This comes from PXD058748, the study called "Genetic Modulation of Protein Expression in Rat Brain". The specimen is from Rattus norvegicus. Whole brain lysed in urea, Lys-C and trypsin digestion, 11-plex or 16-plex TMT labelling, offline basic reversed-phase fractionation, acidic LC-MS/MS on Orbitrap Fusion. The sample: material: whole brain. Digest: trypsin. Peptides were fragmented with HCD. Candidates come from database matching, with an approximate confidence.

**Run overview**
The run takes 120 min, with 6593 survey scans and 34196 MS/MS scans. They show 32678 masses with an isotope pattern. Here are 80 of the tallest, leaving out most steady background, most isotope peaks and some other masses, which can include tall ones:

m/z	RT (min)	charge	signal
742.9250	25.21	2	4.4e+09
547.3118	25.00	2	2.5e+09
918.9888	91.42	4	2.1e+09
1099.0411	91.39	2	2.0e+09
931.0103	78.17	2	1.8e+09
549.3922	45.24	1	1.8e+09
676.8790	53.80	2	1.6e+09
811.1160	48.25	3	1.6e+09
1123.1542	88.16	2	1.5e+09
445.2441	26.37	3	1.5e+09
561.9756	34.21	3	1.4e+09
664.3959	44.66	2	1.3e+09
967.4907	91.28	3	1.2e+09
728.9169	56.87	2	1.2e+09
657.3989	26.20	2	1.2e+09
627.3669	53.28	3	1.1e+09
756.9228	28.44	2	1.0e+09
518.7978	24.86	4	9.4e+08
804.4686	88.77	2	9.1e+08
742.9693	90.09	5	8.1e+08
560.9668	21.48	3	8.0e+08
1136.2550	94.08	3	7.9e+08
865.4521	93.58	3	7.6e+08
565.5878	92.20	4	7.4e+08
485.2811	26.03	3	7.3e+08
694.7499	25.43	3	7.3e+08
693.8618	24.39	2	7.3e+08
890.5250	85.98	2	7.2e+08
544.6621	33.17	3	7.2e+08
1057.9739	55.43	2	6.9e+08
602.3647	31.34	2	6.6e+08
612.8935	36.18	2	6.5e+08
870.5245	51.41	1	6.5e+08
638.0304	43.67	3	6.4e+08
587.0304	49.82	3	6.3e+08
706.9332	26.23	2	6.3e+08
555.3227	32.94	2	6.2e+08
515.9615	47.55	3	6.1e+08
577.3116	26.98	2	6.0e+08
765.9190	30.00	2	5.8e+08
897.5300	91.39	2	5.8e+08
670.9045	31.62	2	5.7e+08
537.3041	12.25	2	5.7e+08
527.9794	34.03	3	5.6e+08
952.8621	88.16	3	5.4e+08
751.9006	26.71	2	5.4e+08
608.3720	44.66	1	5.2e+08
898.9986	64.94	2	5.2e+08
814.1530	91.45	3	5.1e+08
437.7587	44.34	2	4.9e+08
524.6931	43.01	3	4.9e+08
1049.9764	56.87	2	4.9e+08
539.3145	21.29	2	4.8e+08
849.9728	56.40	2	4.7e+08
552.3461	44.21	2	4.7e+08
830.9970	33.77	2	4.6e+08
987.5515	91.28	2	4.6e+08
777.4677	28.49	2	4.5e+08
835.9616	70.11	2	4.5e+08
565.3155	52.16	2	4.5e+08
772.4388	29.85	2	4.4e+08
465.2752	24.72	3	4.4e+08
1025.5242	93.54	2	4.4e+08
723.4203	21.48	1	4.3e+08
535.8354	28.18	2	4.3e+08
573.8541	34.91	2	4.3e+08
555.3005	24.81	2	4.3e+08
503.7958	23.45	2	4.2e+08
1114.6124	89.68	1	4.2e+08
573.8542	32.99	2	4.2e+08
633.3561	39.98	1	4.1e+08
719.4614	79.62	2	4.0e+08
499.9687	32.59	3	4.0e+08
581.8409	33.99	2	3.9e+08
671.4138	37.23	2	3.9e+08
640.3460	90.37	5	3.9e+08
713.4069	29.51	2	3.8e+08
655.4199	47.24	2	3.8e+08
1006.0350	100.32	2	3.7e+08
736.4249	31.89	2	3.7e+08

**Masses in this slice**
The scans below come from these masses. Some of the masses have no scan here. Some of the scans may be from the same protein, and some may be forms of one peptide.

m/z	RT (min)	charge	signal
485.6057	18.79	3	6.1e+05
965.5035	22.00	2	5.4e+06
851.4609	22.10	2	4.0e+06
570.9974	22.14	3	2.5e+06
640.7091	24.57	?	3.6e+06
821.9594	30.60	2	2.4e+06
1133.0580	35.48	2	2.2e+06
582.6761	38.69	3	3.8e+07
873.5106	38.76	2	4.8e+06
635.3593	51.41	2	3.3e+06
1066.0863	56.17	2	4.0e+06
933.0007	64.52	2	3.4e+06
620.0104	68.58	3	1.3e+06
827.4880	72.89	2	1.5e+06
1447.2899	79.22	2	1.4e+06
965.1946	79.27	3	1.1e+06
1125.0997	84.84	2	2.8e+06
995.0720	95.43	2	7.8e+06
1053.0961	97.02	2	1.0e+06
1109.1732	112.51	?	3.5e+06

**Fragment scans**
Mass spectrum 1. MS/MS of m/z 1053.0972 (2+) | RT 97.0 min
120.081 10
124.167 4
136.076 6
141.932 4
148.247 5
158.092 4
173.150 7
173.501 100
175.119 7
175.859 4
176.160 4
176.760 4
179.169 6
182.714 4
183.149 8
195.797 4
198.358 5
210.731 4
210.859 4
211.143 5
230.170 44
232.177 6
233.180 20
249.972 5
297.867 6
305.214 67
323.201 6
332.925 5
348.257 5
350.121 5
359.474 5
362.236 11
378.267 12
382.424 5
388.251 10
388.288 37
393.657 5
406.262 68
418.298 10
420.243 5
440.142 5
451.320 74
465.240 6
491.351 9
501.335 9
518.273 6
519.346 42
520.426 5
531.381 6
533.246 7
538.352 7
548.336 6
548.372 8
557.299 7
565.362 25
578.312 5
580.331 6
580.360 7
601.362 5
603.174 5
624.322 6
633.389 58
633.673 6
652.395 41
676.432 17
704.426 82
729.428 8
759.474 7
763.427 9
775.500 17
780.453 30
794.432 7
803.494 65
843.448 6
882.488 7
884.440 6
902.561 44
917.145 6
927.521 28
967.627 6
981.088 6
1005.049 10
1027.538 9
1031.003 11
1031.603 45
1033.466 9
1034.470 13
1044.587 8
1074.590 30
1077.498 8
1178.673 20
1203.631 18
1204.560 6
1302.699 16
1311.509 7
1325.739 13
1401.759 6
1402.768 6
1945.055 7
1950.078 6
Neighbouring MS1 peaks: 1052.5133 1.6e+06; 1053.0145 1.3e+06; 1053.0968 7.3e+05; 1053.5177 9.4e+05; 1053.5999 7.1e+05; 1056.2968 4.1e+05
Peak assignments: immonium F at 120.081, cleaved tag at 305.214, a1 at 378.267, b1 at 406.262, y1 at 451.320, a2 at 491.351, b2-H2O at 501.335, b2 at 519.346, y2-NH3 at 548.336, y2 at 565.362, b3 at 633.389, y3 at 652.395, a4 at 676.432, b4 at 704.426, y4-NH3 at 763.427, a5 at 775.500, y4 at 780.453, b5 at 803.494, b6 at 902.561, y5 at 927.521, b7 at 1031.603, precursor-NH3²⁺ at 1044.587, y6 at 1074.590, b8 at 1178.673, y7 at 1203.631, y8 at 1302.699, b9 at 1325.739, y9 at 1401.759, y9 13C at 1402.768
Proposed peptides:
- (+304.21)-TINAVVEFFQSNK(+304.21) (confident)
Protein: Vacuolar protein sorting 13 homolog C (Vps13c, A0A8I5ZMR7)

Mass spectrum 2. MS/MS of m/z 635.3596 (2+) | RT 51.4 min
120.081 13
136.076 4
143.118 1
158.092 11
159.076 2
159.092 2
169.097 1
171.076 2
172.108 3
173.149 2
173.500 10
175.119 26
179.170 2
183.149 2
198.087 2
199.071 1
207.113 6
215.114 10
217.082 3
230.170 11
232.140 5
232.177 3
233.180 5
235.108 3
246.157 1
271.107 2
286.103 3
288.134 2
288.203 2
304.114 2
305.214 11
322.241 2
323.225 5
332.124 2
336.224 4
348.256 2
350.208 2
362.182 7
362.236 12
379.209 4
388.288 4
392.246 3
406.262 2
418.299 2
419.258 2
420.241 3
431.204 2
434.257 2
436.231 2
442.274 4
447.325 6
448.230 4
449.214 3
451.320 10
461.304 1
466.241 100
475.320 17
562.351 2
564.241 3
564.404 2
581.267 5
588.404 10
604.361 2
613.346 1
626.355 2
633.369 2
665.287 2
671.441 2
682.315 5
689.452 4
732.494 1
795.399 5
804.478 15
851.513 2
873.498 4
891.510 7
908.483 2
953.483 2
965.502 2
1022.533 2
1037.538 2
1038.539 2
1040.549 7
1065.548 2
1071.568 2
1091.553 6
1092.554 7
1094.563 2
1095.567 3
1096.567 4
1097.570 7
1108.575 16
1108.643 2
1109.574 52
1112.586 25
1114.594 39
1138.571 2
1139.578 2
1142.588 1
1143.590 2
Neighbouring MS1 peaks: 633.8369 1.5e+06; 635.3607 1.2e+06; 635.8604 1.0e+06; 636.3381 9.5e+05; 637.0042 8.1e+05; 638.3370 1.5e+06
Peak assignments: immonium F at 120.081, y1-NH3 at 158.092, y1 at 175.119, internal TD-H2O at 199.071, internal SF-CO at 207.113, y2-NH3 at 215.114, internal TD at 217.082, y2 at 232.140, internal SF at 235.108, internal TDS-H2O at 286.103, internal TDS at 304.114, cleaved tag at 305.214, y3-NH3 at 362.182, b1 at 362.236, y3 at 379.209, a2 at 447.325, y4-H2O at 448.230, y4-NH3 at 449.214, y4 at 466.241, b2 at 475.320, y5-NH3 at 564.241, y5 at 581.267, b3 at 588.404, precursor-H2O²⁺ at 626.355, y6-NH3 at 665.287, b4-H2O at 671.441, y6 at 682.315, b4 at 689.452, y7 at 795.399, b5 at 804.478, b6-H2O at 873.498, b6 at 891.510, y8 at 908.483
Proposed peptides:
- (+304.21)-GIITDSFGR (likely)
- (+304.21)-GILTDSFGR (unlikely)
Protein: CCM2 scaffold protein (Ccm2, A0A8I5ZT10)

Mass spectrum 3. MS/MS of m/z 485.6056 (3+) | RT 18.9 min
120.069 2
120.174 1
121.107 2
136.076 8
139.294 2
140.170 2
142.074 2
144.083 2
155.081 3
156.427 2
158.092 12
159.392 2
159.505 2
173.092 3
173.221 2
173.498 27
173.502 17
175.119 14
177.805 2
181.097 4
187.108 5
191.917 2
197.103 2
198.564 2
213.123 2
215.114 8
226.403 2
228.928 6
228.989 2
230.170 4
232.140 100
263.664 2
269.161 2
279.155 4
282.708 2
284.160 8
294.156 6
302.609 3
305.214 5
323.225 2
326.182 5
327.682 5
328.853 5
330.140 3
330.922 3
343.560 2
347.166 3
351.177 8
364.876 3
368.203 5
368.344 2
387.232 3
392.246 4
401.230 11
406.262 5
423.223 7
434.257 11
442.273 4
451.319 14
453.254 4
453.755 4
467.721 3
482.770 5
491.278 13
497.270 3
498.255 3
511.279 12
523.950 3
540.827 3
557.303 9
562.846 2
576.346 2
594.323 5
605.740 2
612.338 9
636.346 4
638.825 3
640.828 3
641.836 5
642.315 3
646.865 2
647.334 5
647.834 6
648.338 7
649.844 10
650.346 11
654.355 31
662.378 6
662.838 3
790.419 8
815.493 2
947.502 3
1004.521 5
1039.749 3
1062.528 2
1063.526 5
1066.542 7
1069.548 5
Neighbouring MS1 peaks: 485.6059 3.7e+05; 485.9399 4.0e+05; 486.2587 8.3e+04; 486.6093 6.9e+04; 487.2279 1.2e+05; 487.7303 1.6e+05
Peak assignments: internal GP at 155.081, y1-NH3 at 158.092, y1 at 175.119, y2-NH3 at 215.114, y2 at 232.140, y5²⁺ at 279.155, cleaved tag at 305.214, y6²⁺ at 327.682, y3-NH3 at 330.140, y3 at 347.166, internal GPGR at 368.203, b5²⁺ at 401.230, a1 at 406.262, internal PPLD at 423.223, b1 at 434.257, y9²⁺ at 482.770, b2 at 491.278, y10²⁺ at 511.279, y5 at 557.303, b9²⁺ at 612.338, y6-H2O at 636.346, y6 at 654.355, y9-NH3 at 947.502, y10-NH3 at 1004.521
Proposed peptides:
- (+304.21)-EGPGRPPLDGR (confident)
Protein: SR-related and CTD-associated factor 8 (Scaf8, Q63623)

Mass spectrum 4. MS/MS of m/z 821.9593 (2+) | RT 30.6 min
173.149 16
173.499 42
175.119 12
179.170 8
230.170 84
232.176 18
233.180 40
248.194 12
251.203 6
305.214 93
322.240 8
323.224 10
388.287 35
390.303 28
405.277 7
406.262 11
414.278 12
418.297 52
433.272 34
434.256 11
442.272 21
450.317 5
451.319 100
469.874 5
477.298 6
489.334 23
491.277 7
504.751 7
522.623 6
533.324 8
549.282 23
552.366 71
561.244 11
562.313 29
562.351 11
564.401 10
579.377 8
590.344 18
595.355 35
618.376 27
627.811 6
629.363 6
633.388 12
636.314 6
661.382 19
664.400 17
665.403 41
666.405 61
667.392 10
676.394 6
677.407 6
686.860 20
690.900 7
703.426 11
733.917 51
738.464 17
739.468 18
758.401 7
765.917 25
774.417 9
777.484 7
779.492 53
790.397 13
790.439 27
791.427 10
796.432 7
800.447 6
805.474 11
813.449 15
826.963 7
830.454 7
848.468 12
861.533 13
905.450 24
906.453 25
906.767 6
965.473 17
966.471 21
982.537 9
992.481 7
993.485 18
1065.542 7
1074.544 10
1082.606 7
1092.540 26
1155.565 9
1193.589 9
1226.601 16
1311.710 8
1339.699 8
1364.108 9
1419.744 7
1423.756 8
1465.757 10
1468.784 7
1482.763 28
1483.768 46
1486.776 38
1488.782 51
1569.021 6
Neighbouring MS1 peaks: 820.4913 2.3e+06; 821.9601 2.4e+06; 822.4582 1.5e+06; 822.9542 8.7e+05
Peak assignments: cleaved tag at 305.214, a1 at 405.277, b1 at 433.272, y1 at 451.319, y2 at 552.366, b2 at 562.313, a3 at 633.388, b3 at 661.382, y4 at 738.464, precursor-NH3²⁺ at 813.449, b5 at 905.450, b5 13C at 906.453, y6 at 982.537, b6 at 992.481
Proposed peptides:
- (+304.21)-QEVEDSVTK(+304.21) (confident)
Protein: GRIP and coiled-coil domain-containing protein 2 (Gcc2, D3ZZL9)

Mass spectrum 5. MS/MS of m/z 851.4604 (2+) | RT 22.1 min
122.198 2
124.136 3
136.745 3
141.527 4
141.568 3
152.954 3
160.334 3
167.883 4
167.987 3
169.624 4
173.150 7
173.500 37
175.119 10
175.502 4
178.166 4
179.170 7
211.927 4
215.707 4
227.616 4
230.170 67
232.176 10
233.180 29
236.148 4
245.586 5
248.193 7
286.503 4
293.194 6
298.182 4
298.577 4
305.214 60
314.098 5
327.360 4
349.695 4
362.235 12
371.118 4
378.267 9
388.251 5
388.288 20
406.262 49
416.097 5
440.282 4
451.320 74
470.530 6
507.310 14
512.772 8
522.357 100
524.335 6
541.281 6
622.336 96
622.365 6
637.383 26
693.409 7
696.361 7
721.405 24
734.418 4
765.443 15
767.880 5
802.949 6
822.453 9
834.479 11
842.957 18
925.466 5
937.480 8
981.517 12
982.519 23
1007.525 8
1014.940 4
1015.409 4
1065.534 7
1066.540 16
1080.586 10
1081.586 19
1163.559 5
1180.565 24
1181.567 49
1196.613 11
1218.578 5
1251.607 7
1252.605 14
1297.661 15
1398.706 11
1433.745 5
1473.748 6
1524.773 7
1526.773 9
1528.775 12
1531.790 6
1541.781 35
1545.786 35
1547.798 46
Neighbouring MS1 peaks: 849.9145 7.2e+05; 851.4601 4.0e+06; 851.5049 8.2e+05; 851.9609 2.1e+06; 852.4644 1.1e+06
Peak assignments: cleaved tag at 305.214, a1 at 378.267, b1 at 406.262, y1 at 451.320, b2 at 507.310, y2 at 522.357, b3 at 622.336, y3 at 637.383, a4 at 693.409, b4 at 721.405, y4 at 765.443, b6 at 937.480, y6 at 981.517, b7 at 1065.534, y7 at 1080.586, b8 at 1180.565, b9 at 1251.607
Proposed peptides:
- (+304.21)-TTDVESQDAK(+304.21) (confident)
Protein: Zinc finger protein 830 (Znf830, Q3MHS2)

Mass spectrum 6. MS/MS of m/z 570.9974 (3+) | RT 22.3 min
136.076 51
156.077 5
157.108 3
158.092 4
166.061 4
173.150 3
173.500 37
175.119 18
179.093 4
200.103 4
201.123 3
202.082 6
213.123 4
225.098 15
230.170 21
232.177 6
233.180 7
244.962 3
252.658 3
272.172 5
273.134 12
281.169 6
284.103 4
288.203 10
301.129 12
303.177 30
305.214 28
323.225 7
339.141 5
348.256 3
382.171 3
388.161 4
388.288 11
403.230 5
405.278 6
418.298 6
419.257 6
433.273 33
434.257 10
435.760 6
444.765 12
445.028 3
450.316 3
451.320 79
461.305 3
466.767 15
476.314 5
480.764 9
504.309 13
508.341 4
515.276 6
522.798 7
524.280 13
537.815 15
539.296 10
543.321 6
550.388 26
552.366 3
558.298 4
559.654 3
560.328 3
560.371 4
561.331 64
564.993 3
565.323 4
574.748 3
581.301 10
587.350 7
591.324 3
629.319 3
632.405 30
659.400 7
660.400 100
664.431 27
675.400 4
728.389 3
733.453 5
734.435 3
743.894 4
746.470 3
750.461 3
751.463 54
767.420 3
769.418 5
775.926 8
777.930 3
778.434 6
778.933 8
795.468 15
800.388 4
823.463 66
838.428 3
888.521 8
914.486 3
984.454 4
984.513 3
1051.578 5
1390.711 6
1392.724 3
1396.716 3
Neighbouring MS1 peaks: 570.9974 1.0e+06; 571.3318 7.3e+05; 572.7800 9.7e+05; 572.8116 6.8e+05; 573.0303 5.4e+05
Peak assignments: immonium Y at 136.076, internal SN at 202.082, internal HS at 225.098, internal YH-CO at 273.134, internal YH at 301.129, cleaved tag at 305.214, internal HSN at 339.141, internal YHS at 388.161, y8³⁺ at 403.230, a1 at 405.278, b1 at 433.273, y5-H2O²⁺ at 435.760, y5²⁺ at 444.765, y1 at 451.320, a2 at 476.314, b6²⁺ at 480.764, b2 at 504.309, b7-H2O²⁺ at 515.276, b7²⁺ at 524.280, b3-H2O at 543.321, y2 at 550.388, b3 at 561.331, precursor-H2O³⁺ at 564.993, precursor-NH3³⁺ at 565.323, b8²⁺ at 581.301, a4 at 632.405, b4 at 660.400, y3 at 664.431, y4-H2O at 733.453, y4-NH3 at 734.435, y4 at 751.463, a5 at 795.468, b5 at 823.463, y5 at 888.521, y6 at 1051.578
Proposed peptides:
- (+304.21)-QAGVYHSNVK(+304.21) (confident)
Protein: 5'-nucleotidase (Nt5c3a, A6K120)

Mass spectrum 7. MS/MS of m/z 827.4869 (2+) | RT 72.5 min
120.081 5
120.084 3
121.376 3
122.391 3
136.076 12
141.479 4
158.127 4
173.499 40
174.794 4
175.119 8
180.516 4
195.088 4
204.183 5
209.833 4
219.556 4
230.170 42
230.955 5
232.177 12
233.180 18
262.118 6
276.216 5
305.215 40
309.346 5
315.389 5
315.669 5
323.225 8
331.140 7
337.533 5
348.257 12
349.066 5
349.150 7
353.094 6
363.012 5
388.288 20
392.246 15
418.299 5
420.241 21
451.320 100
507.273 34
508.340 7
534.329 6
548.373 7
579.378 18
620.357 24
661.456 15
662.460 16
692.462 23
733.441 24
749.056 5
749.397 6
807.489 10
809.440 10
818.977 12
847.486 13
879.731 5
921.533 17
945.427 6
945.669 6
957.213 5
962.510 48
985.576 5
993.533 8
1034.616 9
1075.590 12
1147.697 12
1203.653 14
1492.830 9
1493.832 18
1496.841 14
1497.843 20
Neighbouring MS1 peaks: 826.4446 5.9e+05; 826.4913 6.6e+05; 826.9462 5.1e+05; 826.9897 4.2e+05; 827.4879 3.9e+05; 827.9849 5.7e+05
Peak assignments: cleaved tag at 305.215, b1 at 392.246, y1 at 451.320, b2 at 507.273, y2 at 579.378, b3 at 620.357, y3 at 692.462, precursor-NH3²⁺ at 818.977
Proposed peptides:
- (+304.21)-SDLGERLQK(+304.21) (possible)
Protein: RCG58004 (rCG_58004, A6J578), if the peptide is right

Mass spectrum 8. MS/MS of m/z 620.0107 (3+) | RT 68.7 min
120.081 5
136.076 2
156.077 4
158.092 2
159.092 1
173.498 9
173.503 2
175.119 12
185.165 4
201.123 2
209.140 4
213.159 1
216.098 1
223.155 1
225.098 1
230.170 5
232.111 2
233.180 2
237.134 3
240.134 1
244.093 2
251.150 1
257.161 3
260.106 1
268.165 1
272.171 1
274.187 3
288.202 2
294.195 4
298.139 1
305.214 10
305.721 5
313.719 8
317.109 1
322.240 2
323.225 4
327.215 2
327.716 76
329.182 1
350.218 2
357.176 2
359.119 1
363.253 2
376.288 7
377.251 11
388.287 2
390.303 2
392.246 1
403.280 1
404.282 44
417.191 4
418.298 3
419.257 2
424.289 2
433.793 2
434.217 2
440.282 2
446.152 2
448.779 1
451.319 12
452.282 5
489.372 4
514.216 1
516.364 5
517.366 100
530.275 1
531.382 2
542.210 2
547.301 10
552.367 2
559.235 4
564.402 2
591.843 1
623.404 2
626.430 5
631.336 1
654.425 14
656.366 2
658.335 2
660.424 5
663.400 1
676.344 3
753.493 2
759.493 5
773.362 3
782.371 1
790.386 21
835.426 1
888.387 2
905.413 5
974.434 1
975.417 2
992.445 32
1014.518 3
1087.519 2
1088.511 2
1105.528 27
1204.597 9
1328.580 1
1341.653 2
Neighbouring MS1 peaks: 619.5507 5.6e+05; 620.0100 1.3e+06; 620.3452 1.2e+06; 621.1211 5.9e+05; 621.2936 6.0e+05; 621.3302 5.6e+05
Peak assignments: y1-NH3 at 158.092, y1 at 175.119, internal VL-CO at 185.165, internal LS at 201.123, internal HV-CO at 209.140, internal VL at 213.159, internal NE-CO at 216.098, internal IH-CO at 223.155, internal C(+57.02)V-CO at 232.111, internal HV at 237.134, internal NE at 244.093, internal IH at 251.150, y2-NH3 at 257.161, internal C(+57.02)V at 260.106, y2 at 274.187, cleaved tag at 305.214, internal SDN at 317.109, b3²⁺ at 327.716, internal IHV at 350.218, internal NEL at 357.176, internal DNE at 359.119, a1 at 376.288, b4²⁺ at 377.251, b1 at 404.282, y3-NH3 at 417.191, b5²⁺ at 433.793, y3 at 434.217, internal SDNE at 446.152, a2 at 489.372, b2 at 517.366, y4-NH3 at 530.275, y4 at 547.301, b8²⁺ at 591.843, a3 at 626.430, b3 at 654.425, b9²⁺ at 656.366, y5-H2O at 658.335, y5 at 676.344, b4 at 753.493, y6-NH3 at 773.362, y6 at 790.386, y7-NH3 at 888.387, y7 at 905.413, y8-H2O at 974.434, y8-NH3 at 975.417, y8 at 992.445, y9-H2O at 1087.519, y9-NH3 at 1088.511, y9 at 1105.528, y10 at 1204.597, y11 at 1341.653
Proposed peptides:
- (+304.21)-VIHVLSDNELC(+57.02)VR (confident)
Protein: DnaJ heat shock protein family (Hsp40) member C13 (Dnajc13, A0A8I6AFJ7)

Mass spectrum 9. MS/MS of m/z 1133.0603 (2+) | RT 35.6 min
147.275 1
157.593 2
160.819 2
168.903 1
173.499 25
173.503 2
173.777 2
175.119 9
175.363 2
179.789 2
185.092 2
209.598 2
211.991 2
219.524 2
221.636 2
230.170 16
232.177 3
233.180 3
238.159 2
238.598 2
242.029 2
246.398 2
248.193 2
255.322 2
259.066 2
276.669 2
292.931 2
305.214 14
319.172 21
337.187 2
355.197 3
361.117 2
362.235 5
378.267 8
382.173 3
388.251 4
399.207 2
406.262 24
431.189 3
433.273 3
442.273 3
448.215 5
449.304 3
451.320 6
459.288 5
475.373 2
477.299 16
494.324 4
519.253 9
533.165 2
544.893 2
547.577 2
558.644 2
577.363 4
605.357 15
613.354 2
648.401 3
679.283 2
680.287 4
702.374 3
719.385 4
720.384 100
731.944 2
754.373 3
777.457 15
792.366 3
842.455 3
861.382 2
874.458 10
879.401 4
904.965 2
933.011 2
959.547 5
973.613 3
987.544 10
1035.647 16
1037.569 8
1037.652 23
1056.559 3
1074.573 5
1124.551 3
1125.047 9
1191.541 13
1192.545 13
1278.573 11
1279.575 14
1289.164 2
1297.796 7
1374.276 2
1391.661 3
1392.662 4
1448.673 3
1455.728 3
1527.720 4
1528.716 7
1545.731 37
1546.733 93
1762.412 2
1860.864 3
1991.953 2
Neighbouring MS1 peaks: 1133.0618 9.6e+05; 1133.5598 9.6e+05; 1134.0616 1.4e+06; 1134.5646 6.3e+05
Peak assignments: y1 at 175.119, internal SP at 185.092, cleaved tag at 305.214, y3 at 319.172, internal PGIS at 355.197, internal C(+57.02)AE at 361.117, a1 at 378.267, b1 at 406.262, y4-NH3 at 431.189, y4 at 448.215, a2 at 449.304, b2-H2O at 459.288, b2 at 477.299, y5 at 519.253, a3 at 577.363, b3 at 605.357, y6 at 679.283, b4-H2O at 702.374, b4 at 720.384, y7 at 792.366, y8-H2O at 861.382, b6 at 874.458, y8 at 879.401, a7 at 959.547, b7 at 987.544, b8-H2O at 1056.559, b8 at 1074.573, precursor-NH3²⁺ at 1124.551, y11 at 1191.541, y11 13C at 1192.545, y12 at 1278.573, y12 13C at 1279.575, y13 at 1391.661, y13 13C at 1392.662, y14 at 1448.673, b12-H2O at 1455.728, y15-H2O at 1527.720, y15-NH3 at 1528.716, y15 at 1545.731
Proposed peptides:
- (+304.21)-TAQDPGISPSQSLC(+57.02)AEGSR (confident)
Protein: CCM2 scaffold protein (Ccm2, A0A8I5ZT10)

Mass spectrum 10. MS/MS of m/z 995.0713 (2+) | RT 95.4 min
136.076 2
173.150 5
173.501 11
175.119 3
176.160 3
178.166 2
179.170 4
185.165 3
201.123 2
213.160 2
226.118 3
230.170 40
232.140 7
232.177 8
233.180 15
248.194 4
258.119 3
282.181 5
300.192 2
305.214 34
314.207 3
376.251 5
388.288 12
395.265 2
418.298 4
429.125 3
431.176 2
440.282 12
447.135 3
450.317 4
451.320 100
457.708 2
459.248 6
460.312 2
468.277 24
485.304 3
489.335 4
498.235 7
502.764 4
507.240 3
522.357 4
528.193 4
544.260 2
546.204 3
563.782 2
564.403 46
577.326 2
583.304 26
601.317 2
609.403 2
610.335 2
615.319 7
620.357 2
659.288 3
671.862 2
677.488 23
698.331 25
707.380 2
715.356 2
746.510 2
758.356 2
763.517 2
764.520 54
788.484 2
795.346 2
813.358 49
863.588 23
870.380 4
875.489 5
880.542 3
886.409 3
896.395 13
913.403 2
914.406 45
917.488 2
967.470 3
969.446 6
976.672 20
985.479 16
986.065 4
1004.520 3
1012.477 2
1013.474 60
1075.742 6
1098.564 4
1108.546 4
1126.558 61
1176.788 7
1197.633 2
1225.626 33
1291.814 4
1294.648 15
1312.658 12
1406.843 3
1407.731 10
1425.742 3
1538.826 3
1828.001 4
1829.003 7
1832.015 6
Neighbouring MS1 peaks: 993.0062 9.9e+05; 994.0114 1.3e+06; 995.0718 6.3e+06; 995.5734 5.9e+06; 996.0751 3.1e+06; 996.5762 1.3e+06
Peak assignments: immonium Y at 136.076, internal VL-CO at 185.165, internal TV at 201.123, internal VL at 213.160, internal LVS-H2O at 282.181, internal LVS at 300.192, cleaved tag at 305.214, internal TVL at 314.207, internal DDTV at 431.176, a1 at 440.282, internal DDDT at 447.135, y1 at 451.320, b1 at 468.277, y2 at 564.403, b2 at 583.304, y3 at 677.488, b3 at 698.331, y4-H2O at 746.510, y4 at 764.520, b4-H2O at 795.346, b4 at 813.358, y5 at 863.588, a5 at 886.409, b5-H2O at 896.395, b5 at 914.406, y6 at 976.672, a6 at 985.479, precursor-H2O²⁺ at 986.065, b6 at 1013.474, y7 at 1075.742, a7 at 1098.564, b7-H2O at 1108.546, b7 at 1126.558, y8 at 1176.788, a8 at 1197.633, b8 at 1225.626, y9 at 1291.814, b9-H2O at 1294.648, b9 at 1312.658, y10 at 1406.843, b10-H2O at 1407.731, b10 at 1425.742, b11 at 1538.826
Proposed peptides:
- (+304.21)-YDDDTVLVSLLK(+304.21) (confident)
Protein: Ubiquitin-like modifier-activating enzyme ATG7 (Atg7, Q641Y5)

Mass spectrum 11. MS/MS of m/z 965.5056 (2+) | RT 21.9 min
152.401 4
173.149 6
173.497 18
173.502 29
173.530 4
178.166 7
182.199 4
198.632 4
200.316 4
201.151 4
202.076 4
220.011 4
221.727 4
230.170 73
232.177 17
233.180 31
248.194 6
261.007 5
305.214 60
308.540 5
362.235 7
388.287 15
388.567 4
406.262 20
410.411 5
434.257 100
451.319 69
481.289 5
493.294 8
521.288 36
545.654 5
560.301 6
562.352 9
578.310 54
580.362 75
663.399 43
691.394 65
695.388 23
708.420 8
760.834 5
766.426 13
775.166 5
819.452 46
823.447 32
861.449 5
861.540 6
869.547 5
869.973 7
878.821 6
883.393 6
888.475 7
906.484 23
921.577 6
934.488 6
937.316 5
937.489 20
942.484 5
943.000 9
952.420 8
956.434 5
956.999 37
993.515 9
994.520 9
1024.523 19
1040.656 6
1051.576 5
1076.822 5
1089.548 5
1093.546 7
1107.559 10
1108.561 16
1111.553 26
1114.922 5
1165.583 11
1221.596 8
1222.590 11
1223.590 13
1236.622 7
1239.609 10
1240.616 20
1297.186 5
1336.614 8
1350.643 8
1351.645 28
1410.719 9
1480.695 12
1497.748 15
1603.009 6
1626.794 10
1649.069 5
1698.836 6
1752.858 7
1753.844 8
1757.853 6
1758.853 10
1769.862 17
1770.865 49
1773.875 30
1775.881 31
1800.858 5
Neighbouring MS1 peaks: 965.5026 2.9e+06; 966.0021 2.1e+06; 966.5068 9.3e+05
Peak assignments: cleaved tag at 305.214, a1 at 406.262, b1 at 434.257, y1 at 451.319, a2 at 493.294, b2 at 521.288, b3-H2O at 560.301, y2-H2O at 562.352, b3 at 578.310, y2 at 580.362, a4 at 663.399, b4 at 691.394, y3 at 695.388, y4 at 766.426, b5 at 819.452, y5 at 823.447, b6-H2O at 888.475, b6 at 906.484, y6 at 937.489, b7 at 993.515, b7 13C at 994.520, y7 at 1024.523, b8-H2O at 1089.548, y8-H2O at 1093.546, b8 at 1107.559, y8 at 1111.553, y9-H2O at 1221.596, y9-NH3 at 1222.590, y9-NH3 13C at 1223.590, y9 at 1239.609, b11 at 1350.643
Proposed peptides:
- (+304.21)-ESGIQSSNGADEK(+304.21) (confident)
Protein: Zinc transporter ZIP12 (Slc39a12, A0ABK0LAK9)

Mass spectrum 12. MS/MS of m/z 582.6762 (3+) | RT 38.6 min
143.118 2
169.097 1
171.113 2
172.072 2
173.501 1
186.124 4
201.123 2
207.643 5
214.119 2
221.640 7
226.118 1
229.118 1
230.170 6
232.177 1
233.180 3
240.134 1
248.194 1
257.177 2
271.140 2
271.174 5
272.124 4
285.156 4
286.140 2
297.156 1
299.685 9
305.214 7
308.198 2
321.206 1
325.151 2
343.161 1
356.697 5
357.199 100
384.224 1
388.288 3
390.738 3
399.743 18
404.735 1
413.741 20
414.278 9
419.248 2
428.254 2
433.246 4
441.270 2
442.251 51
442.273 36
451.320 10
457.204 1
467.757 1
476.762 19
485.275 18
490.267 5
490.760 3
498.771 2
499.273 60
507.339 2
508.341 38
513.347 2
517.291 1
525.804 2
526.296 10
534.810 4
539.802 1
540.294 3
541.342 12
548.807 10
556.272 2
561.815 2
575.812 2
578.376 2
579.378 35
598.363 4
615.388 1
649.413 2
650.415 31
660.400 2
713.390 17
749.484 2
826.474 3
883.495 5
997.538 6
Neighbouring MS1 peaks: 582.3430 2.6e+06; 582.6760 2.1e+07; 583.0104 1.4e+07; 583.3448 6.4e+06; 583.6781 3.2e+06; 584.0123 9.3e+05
Peak assignments: internal LG-CO at 143.118, internal LG at 171.113, internal GN at 172.072, internal NV-CO at 186.124, internal DL-CO at 201.123, internal NV at 214.119, b1²⁺ at 221.640, internal DL at 229.118, internal GNV at 271.140, b2²⁺ at 271.174, internal VGD at 272.124, internal LGN at 285.156, internal GDL at 286.140, b3²⁺ at 299.685, cleaved tag at 305.214, internal GDLG at 343.161, b4²⁺ at 357.199, internal LGNV at 384.224, b5-H2O²⁺ at 404.735, b5²⁺ at 413.741, a1 at 414.278, b6-H2O²⁺ at 433.246, b6²⁺ at 442.251, b1 at 442.273, y1 at 451.320, b7-H2O²⁺ at 490.267, b7-NH3²⁺ at 490.760, b7²⁺ at 499.273, y2 at 508.341, a2 at 513.347, b8-H2O²⁺ at 539.802, b8-NH3²⁺ at 540.294, b2 at 541.342, b8²⁺ at 548.807, b9-NH3²⁺ at 575.812, y3 at 579.378, b3 at 598.363, y4 at 650.415, b4 at 713.390, y5 at 749.484, b5 at 826.474, b6 at 883.495, b7 at 997.538
Proposed peptides:
- (+304.21)-HVGDLGNVAAGK(+304.21) (confident)
Protein: Superoxide dismutase [Cu-Zn] (Sod1, P07632)

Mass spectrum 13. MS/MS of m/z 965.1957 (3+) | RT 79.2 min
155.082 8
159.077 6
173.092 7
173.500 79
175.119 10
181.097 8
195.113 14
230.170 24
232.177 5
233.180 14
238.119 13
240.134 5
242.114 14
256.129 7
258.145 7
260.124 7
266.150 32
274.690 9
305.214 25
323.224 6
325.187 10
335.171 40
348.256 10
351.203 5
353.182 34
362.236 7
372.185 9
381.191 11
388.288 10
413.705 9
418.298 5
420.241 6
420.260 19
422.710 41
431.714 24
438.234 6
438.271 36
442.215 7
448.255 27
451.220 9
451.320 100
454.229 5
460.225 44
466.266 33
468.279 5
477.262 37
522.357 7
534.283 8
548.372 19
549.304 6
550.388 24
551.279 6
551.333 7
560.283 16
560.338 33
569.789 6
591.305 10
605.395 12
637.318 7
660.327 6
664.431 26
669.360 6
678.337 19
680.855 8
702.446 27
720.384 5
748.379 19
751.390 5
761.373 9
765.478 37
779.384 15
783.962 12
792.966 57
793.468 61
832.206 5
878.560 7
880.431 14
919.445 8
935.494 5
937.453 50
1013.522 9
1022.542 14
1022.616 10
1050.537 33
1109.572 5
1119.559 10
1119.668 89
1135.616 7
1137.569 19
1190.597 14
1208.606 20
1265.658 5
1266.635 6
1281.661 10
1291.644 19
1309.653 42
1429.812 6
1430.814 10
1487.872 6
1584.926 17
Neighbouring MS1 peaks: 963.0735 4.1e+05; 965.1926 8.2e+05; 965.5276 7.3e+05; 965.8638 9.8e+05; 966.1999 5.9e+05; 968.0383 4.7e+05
Peak assignments: internal PG at 155.082, internal TG at 159.077, internal AT at 173.092, internal PP at 195.113, internal PAS-H2O at 238.119, internal GLS-H2O at 240.134, internal PGS at 242.114, internal PAS at 256.129, internal GLS at 258.145, internal TTG at 260.124, internal PPA at 266.150, cleaved tag at 305.214, internal PPAS at 353.182, b1 at 362.236, y1 at 451.320, internal PPASL at 466.266, b2 at 477.262, b3 at 534.283, y2 at 550.388, y8-H2O²⁺ at 551.333, y8²⁺ at 560.338, b4 at 591.305, b5-H2O at 660.327, y3 at 664.431, b5 at 678.337, a6 at 751.390, b6-H2O at 761.373, y4 at 765.478, b6 at 779.384, y13-H2O²⁺ at 783.962, y13²⁺ at 792.966, y13²⁺ 13C at 793.468, y5 at 878.560, b7 at 880.431, b8-H2O at 919.445, b8 at 937.453, a9 at 1022.542, y7 at 1022.616, b9 at 1050.537, a10 at 1109.572, b10-H2O at 1119.559, y8 at 1119.668, b10 at 1137.569, b11-H2O at 1190.597, b11 at 1208.606, a12 at 1281.661, b12-H2O at 1291.644, b12 at 1309.653, y12 at 1487.872, y13 at 1584.926
Proposed peptides:
- (+304.21)-GDGGSTTGLSATPPASLPGSLTNVK(+304.21) (confident)
Protein: non-specific serine/threonine protein kinase (Braf, A0A8I6AFV6)

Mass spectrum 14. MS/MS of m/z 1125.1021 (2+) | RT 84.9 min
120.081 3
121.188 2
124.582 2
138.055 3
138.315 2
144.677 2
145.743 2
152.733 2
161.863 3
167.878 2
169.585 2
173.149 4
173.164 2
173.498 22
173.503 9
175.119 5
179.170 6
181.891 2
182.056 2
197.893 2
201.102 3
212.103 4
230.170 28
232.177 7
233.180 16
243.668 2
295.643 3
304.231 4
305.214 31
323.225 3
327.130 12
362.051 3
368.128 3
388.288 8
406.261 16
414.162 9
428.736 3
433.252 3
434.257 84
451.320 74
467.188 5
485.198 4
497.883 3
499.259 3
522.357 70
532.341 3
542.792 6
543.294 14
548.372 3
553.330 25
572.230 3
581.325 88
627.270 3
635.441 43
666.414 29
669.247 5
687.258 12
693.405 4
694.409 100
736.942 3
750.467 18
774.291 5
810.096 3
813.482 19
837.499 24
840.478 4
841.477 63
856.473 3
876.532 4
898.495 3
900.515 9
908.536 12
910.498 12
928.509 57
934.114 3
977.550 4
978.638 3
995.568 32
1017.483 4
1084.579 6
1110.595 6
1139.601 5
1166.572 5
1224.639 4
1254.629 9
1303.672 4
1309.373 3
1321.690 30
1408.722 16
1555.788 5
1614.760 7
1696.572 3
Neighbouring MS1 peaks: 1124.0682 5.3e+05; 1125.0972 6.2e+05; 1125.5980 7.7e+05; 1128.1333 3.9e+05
Peak assignments: immonium F at 120.081, internal PN at 212.103, cleaved tag at 305.214, internal PND at 327.130, a1 at 406.261, internal SPND at 414.162, b1 at 434.257, y1 at 451.320, internal PNDSA at 485.198, y2 at 522.357, a2 at 553.330, internal PNDSAS at 572.230, b2 at 581.325, y3 at 635.441, a3 at 666.414, b3 at 694.409, y4 at 750.467, a4 at 813.482, y5 at 837.499, b4 at 841.477, a5 at 900.515, y6 at 908.536, b5-H2O at 910.498, b5 at 928.509, y7-H2O at 977.550, y7 at 995.568, y8 at 1110.595, b7 at 1139.601, y9 at 1224.639, b8 at 1254.629, y10-H2O at 1303.672, y10 at 1321.690, y11 at 1408.722, y12 at 1555.788, b12 at 1614.760
Proposed peptides:
- (+304.21)-EFLFSPNDSASDIAK(+304.21) (confident)
Protein: Ubiquitin-like protein 3 (Ubl3, Q5BJT2)

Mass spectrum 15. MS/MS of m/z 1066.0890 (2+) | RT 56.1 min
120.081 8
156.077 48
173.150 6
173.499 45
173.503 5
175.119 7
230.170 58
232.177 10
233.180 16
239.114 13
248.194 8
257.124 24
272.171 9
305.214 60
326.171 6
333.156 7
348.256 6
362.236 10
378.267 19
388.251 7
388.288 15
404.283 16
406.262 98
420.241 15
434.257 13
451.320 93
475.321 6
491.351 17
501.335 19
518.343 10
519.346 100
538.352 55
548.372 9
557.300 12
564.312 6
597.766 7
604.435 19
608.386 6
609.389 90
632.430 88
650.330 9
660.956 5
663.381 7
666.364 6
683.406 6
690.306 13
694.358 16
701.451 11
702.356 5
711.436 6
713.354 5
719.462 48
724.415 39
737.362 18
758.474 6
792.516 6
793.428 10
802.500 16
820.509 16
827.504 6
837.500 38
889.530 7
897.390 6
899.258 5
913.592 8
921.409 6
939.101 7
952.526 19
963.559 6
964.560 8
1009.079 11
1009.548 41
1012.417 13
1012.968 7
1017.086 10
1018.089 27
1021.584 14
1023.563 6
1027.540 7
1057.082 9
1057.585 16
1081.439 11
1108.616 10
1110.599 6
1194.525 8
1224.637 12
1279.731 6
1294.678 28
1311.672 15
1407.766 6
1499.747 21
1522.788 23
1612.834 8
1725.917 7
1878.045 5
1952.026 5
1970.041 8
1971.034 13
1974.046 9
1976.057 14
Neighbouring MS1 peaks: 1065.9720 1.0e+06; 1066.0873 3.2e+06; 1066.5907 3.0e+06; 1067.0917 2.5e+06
Peak assignments: cleaved tag at 305.214, a1 at 378.267, b1 at 406.262, y1 at 451.320, a2 at 491.351, b2-H2O at 501.335, b2 at 519.346, y2 at 538.352, a3 at 604.435, y3 at 609.389, b3 at 632.430, b4-H2O at 701.451, b4 at 719.462, y4 at 724.415, a5 at 792.516, b5-H2O at 802.500, b5 at 820.509, y5 at 837.500, b6-H2O at 889.530, y6 at 952.526, b7 at 964.560, b8 at 1021.584, y7 at 1023.563, precursor-H2O²⁺ at 1057.082, precursor-NH3²⁺ at 1057.585, b9 at 1108.616, y8 at 1110.599, y10 at 1224.637, b11 at 1294.678, y11 at 1311.672, b12 at 1407.766, y13 at 1499.747, b13 at 1522.788, y14 at 1612.834, y15 at 1725.917
Proposed peptides:
- (+304.21)-TLLSTSGGSADIDASK(+304.21) (confident)
Protein: RCG37902 (Lrrc8b, A6K5Q4)

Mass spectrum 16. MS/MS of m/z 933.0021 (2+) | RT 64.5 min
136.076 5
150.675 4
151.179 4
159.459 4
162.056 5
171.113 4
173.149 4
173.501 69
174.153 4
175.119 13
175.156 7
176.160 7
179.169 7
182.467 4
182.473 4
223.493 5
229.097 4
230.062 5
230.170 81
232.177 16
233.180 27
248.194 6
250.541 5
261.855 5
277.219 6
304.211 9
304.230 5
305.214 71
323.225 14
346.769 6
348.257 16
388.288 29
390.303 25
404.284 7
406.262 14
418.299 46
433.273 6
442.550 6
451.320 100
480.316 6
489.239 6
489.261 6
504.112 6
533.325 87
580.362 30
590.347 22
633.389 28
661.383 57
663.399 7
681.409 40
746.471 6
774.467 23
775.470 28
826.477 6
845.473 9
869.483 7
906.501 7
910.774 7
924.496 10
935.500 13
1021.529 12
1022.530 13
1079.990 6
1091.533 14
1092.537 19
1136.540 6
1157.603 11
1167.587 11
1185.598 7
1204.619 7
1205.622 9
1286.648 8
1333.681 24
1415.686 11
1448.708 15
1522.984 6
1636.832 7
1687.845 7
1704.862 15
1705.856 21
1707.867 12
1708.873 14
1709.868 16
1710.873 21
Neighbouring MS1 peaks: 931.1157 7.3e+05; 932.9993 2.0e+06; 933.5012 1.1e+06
Peak assignments: immonium Y at 136.076, cleaved tag at 305.214, a1 at 390.303, b1 at 418.299, y1 at 451.320, b2 at 533.325, y2 at 580.362, b3 at 590.347, a4 at 633.389, b4 at 661.383, y3-H2O at 663.399, y3 at 681.409, a5 at 746.471, b5 at 774.467, precursor-NH3²⁺ at 924.496, b7 at 1021.529, b7 13C at 1022.530, y6 at 1091.533, y6 13C at 1092.537, y7 at 1204.619, y7 13C at 1205.622
Proposed peptides:
- (+304.21)-LDGALC(+57.02)SYTEK(+304.21) (confident)
Protein: Uridine phosphorylase (Upp1, Q499V1)

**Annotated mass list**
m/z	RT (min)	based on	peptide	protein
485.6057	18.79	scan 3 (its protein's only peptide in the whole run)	(+304.21)-EGPGRPPLDGR	Scaf8 (rests on one peptide)
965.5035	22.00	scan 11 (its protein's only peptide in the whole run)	(+304.21)-ESGIQSSNGADEK(+304.21)	Slc39a12 (rests on one peptide)
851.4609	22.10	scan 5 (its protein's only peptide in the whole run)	(+304.21)-TTDVESQDAK(+304.21)	Znf830 (rests on one peptide)
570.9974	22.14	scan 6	(+304.21)-QAGVYHSNVK(+304.21)	Nt5c3a
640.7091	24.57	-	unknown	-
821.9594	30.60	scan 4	(+304.21)-QEVEDSVTK(+304.21)	Gcc2
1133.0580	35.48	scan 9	(+304.21)-TAQDPGISPSQSLC(+57.02)AEGSR	Ccm2
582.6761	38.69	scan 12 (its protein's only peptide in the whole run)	(+304.21)-HVGDLGNVAAGK(+304.21)	Sod1 (rests on one peptide)
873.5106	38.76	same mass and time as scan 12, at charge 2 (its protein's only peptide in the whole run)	(+304.21)-HVGDLGNVAAGK(+304.21)	Sod1 (rests on one peptide)
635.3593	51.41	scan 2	(+304.21)-GIITDSFGR (I or L uncertain)	Ccm2
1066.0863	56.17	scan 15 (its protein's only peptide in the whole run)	(+304.21)-TLLSTSGGSADIDASK(+304.21)	Lrrc8b (rests on one peptide)
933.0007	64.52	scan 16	(+304.21)-LDGALC(+57.02)SYTEK(+304.21)	Upp1
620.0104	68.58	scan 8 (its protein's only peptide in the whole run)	(+304.21)-VIHVLSDNELC(+57.02)VR	Dnajc13 (rests on one peptide)
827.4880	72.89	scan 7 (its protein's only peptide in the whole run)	(+304.21)-SDLGERLQK(+304.21) (uncertain)	RCG58004 (A6J578), if the peptide is right (rests on one peptide)
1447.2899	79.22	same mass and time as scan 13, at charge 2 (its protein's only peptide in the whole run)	(+304.21)-GDGGSTTGLSATPPASLPGSLTNVK(+304.21)	Braf (rests on one peptide)
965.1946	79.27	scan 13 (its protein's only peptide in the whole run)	(+304.21)-GDGGSTTGLSATPPASLPGSLTNVK(+304.21)	Braf (rests on one peptide)
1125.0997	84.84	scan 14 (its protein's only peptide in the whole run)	(+304.21)-EFLFSPNDSASDIAK(+304.21)	Ubl3 (rests on one peptide)
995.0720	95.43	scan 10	(+304.21)-YDDDTVLVSLLK(+304.21)	Atg7
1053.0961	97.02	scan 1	(+304.21)-TINAVVEFFQSNK(+304.21)	Vps13c
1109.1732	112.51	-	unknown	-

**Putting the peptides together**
- Scans 2 and 9: 2 peptides of CCM2 scaffold protein (Ccm2, A0A8I5ZT10). These scans cover residues 193-211 and 424-432 of its 489 residues.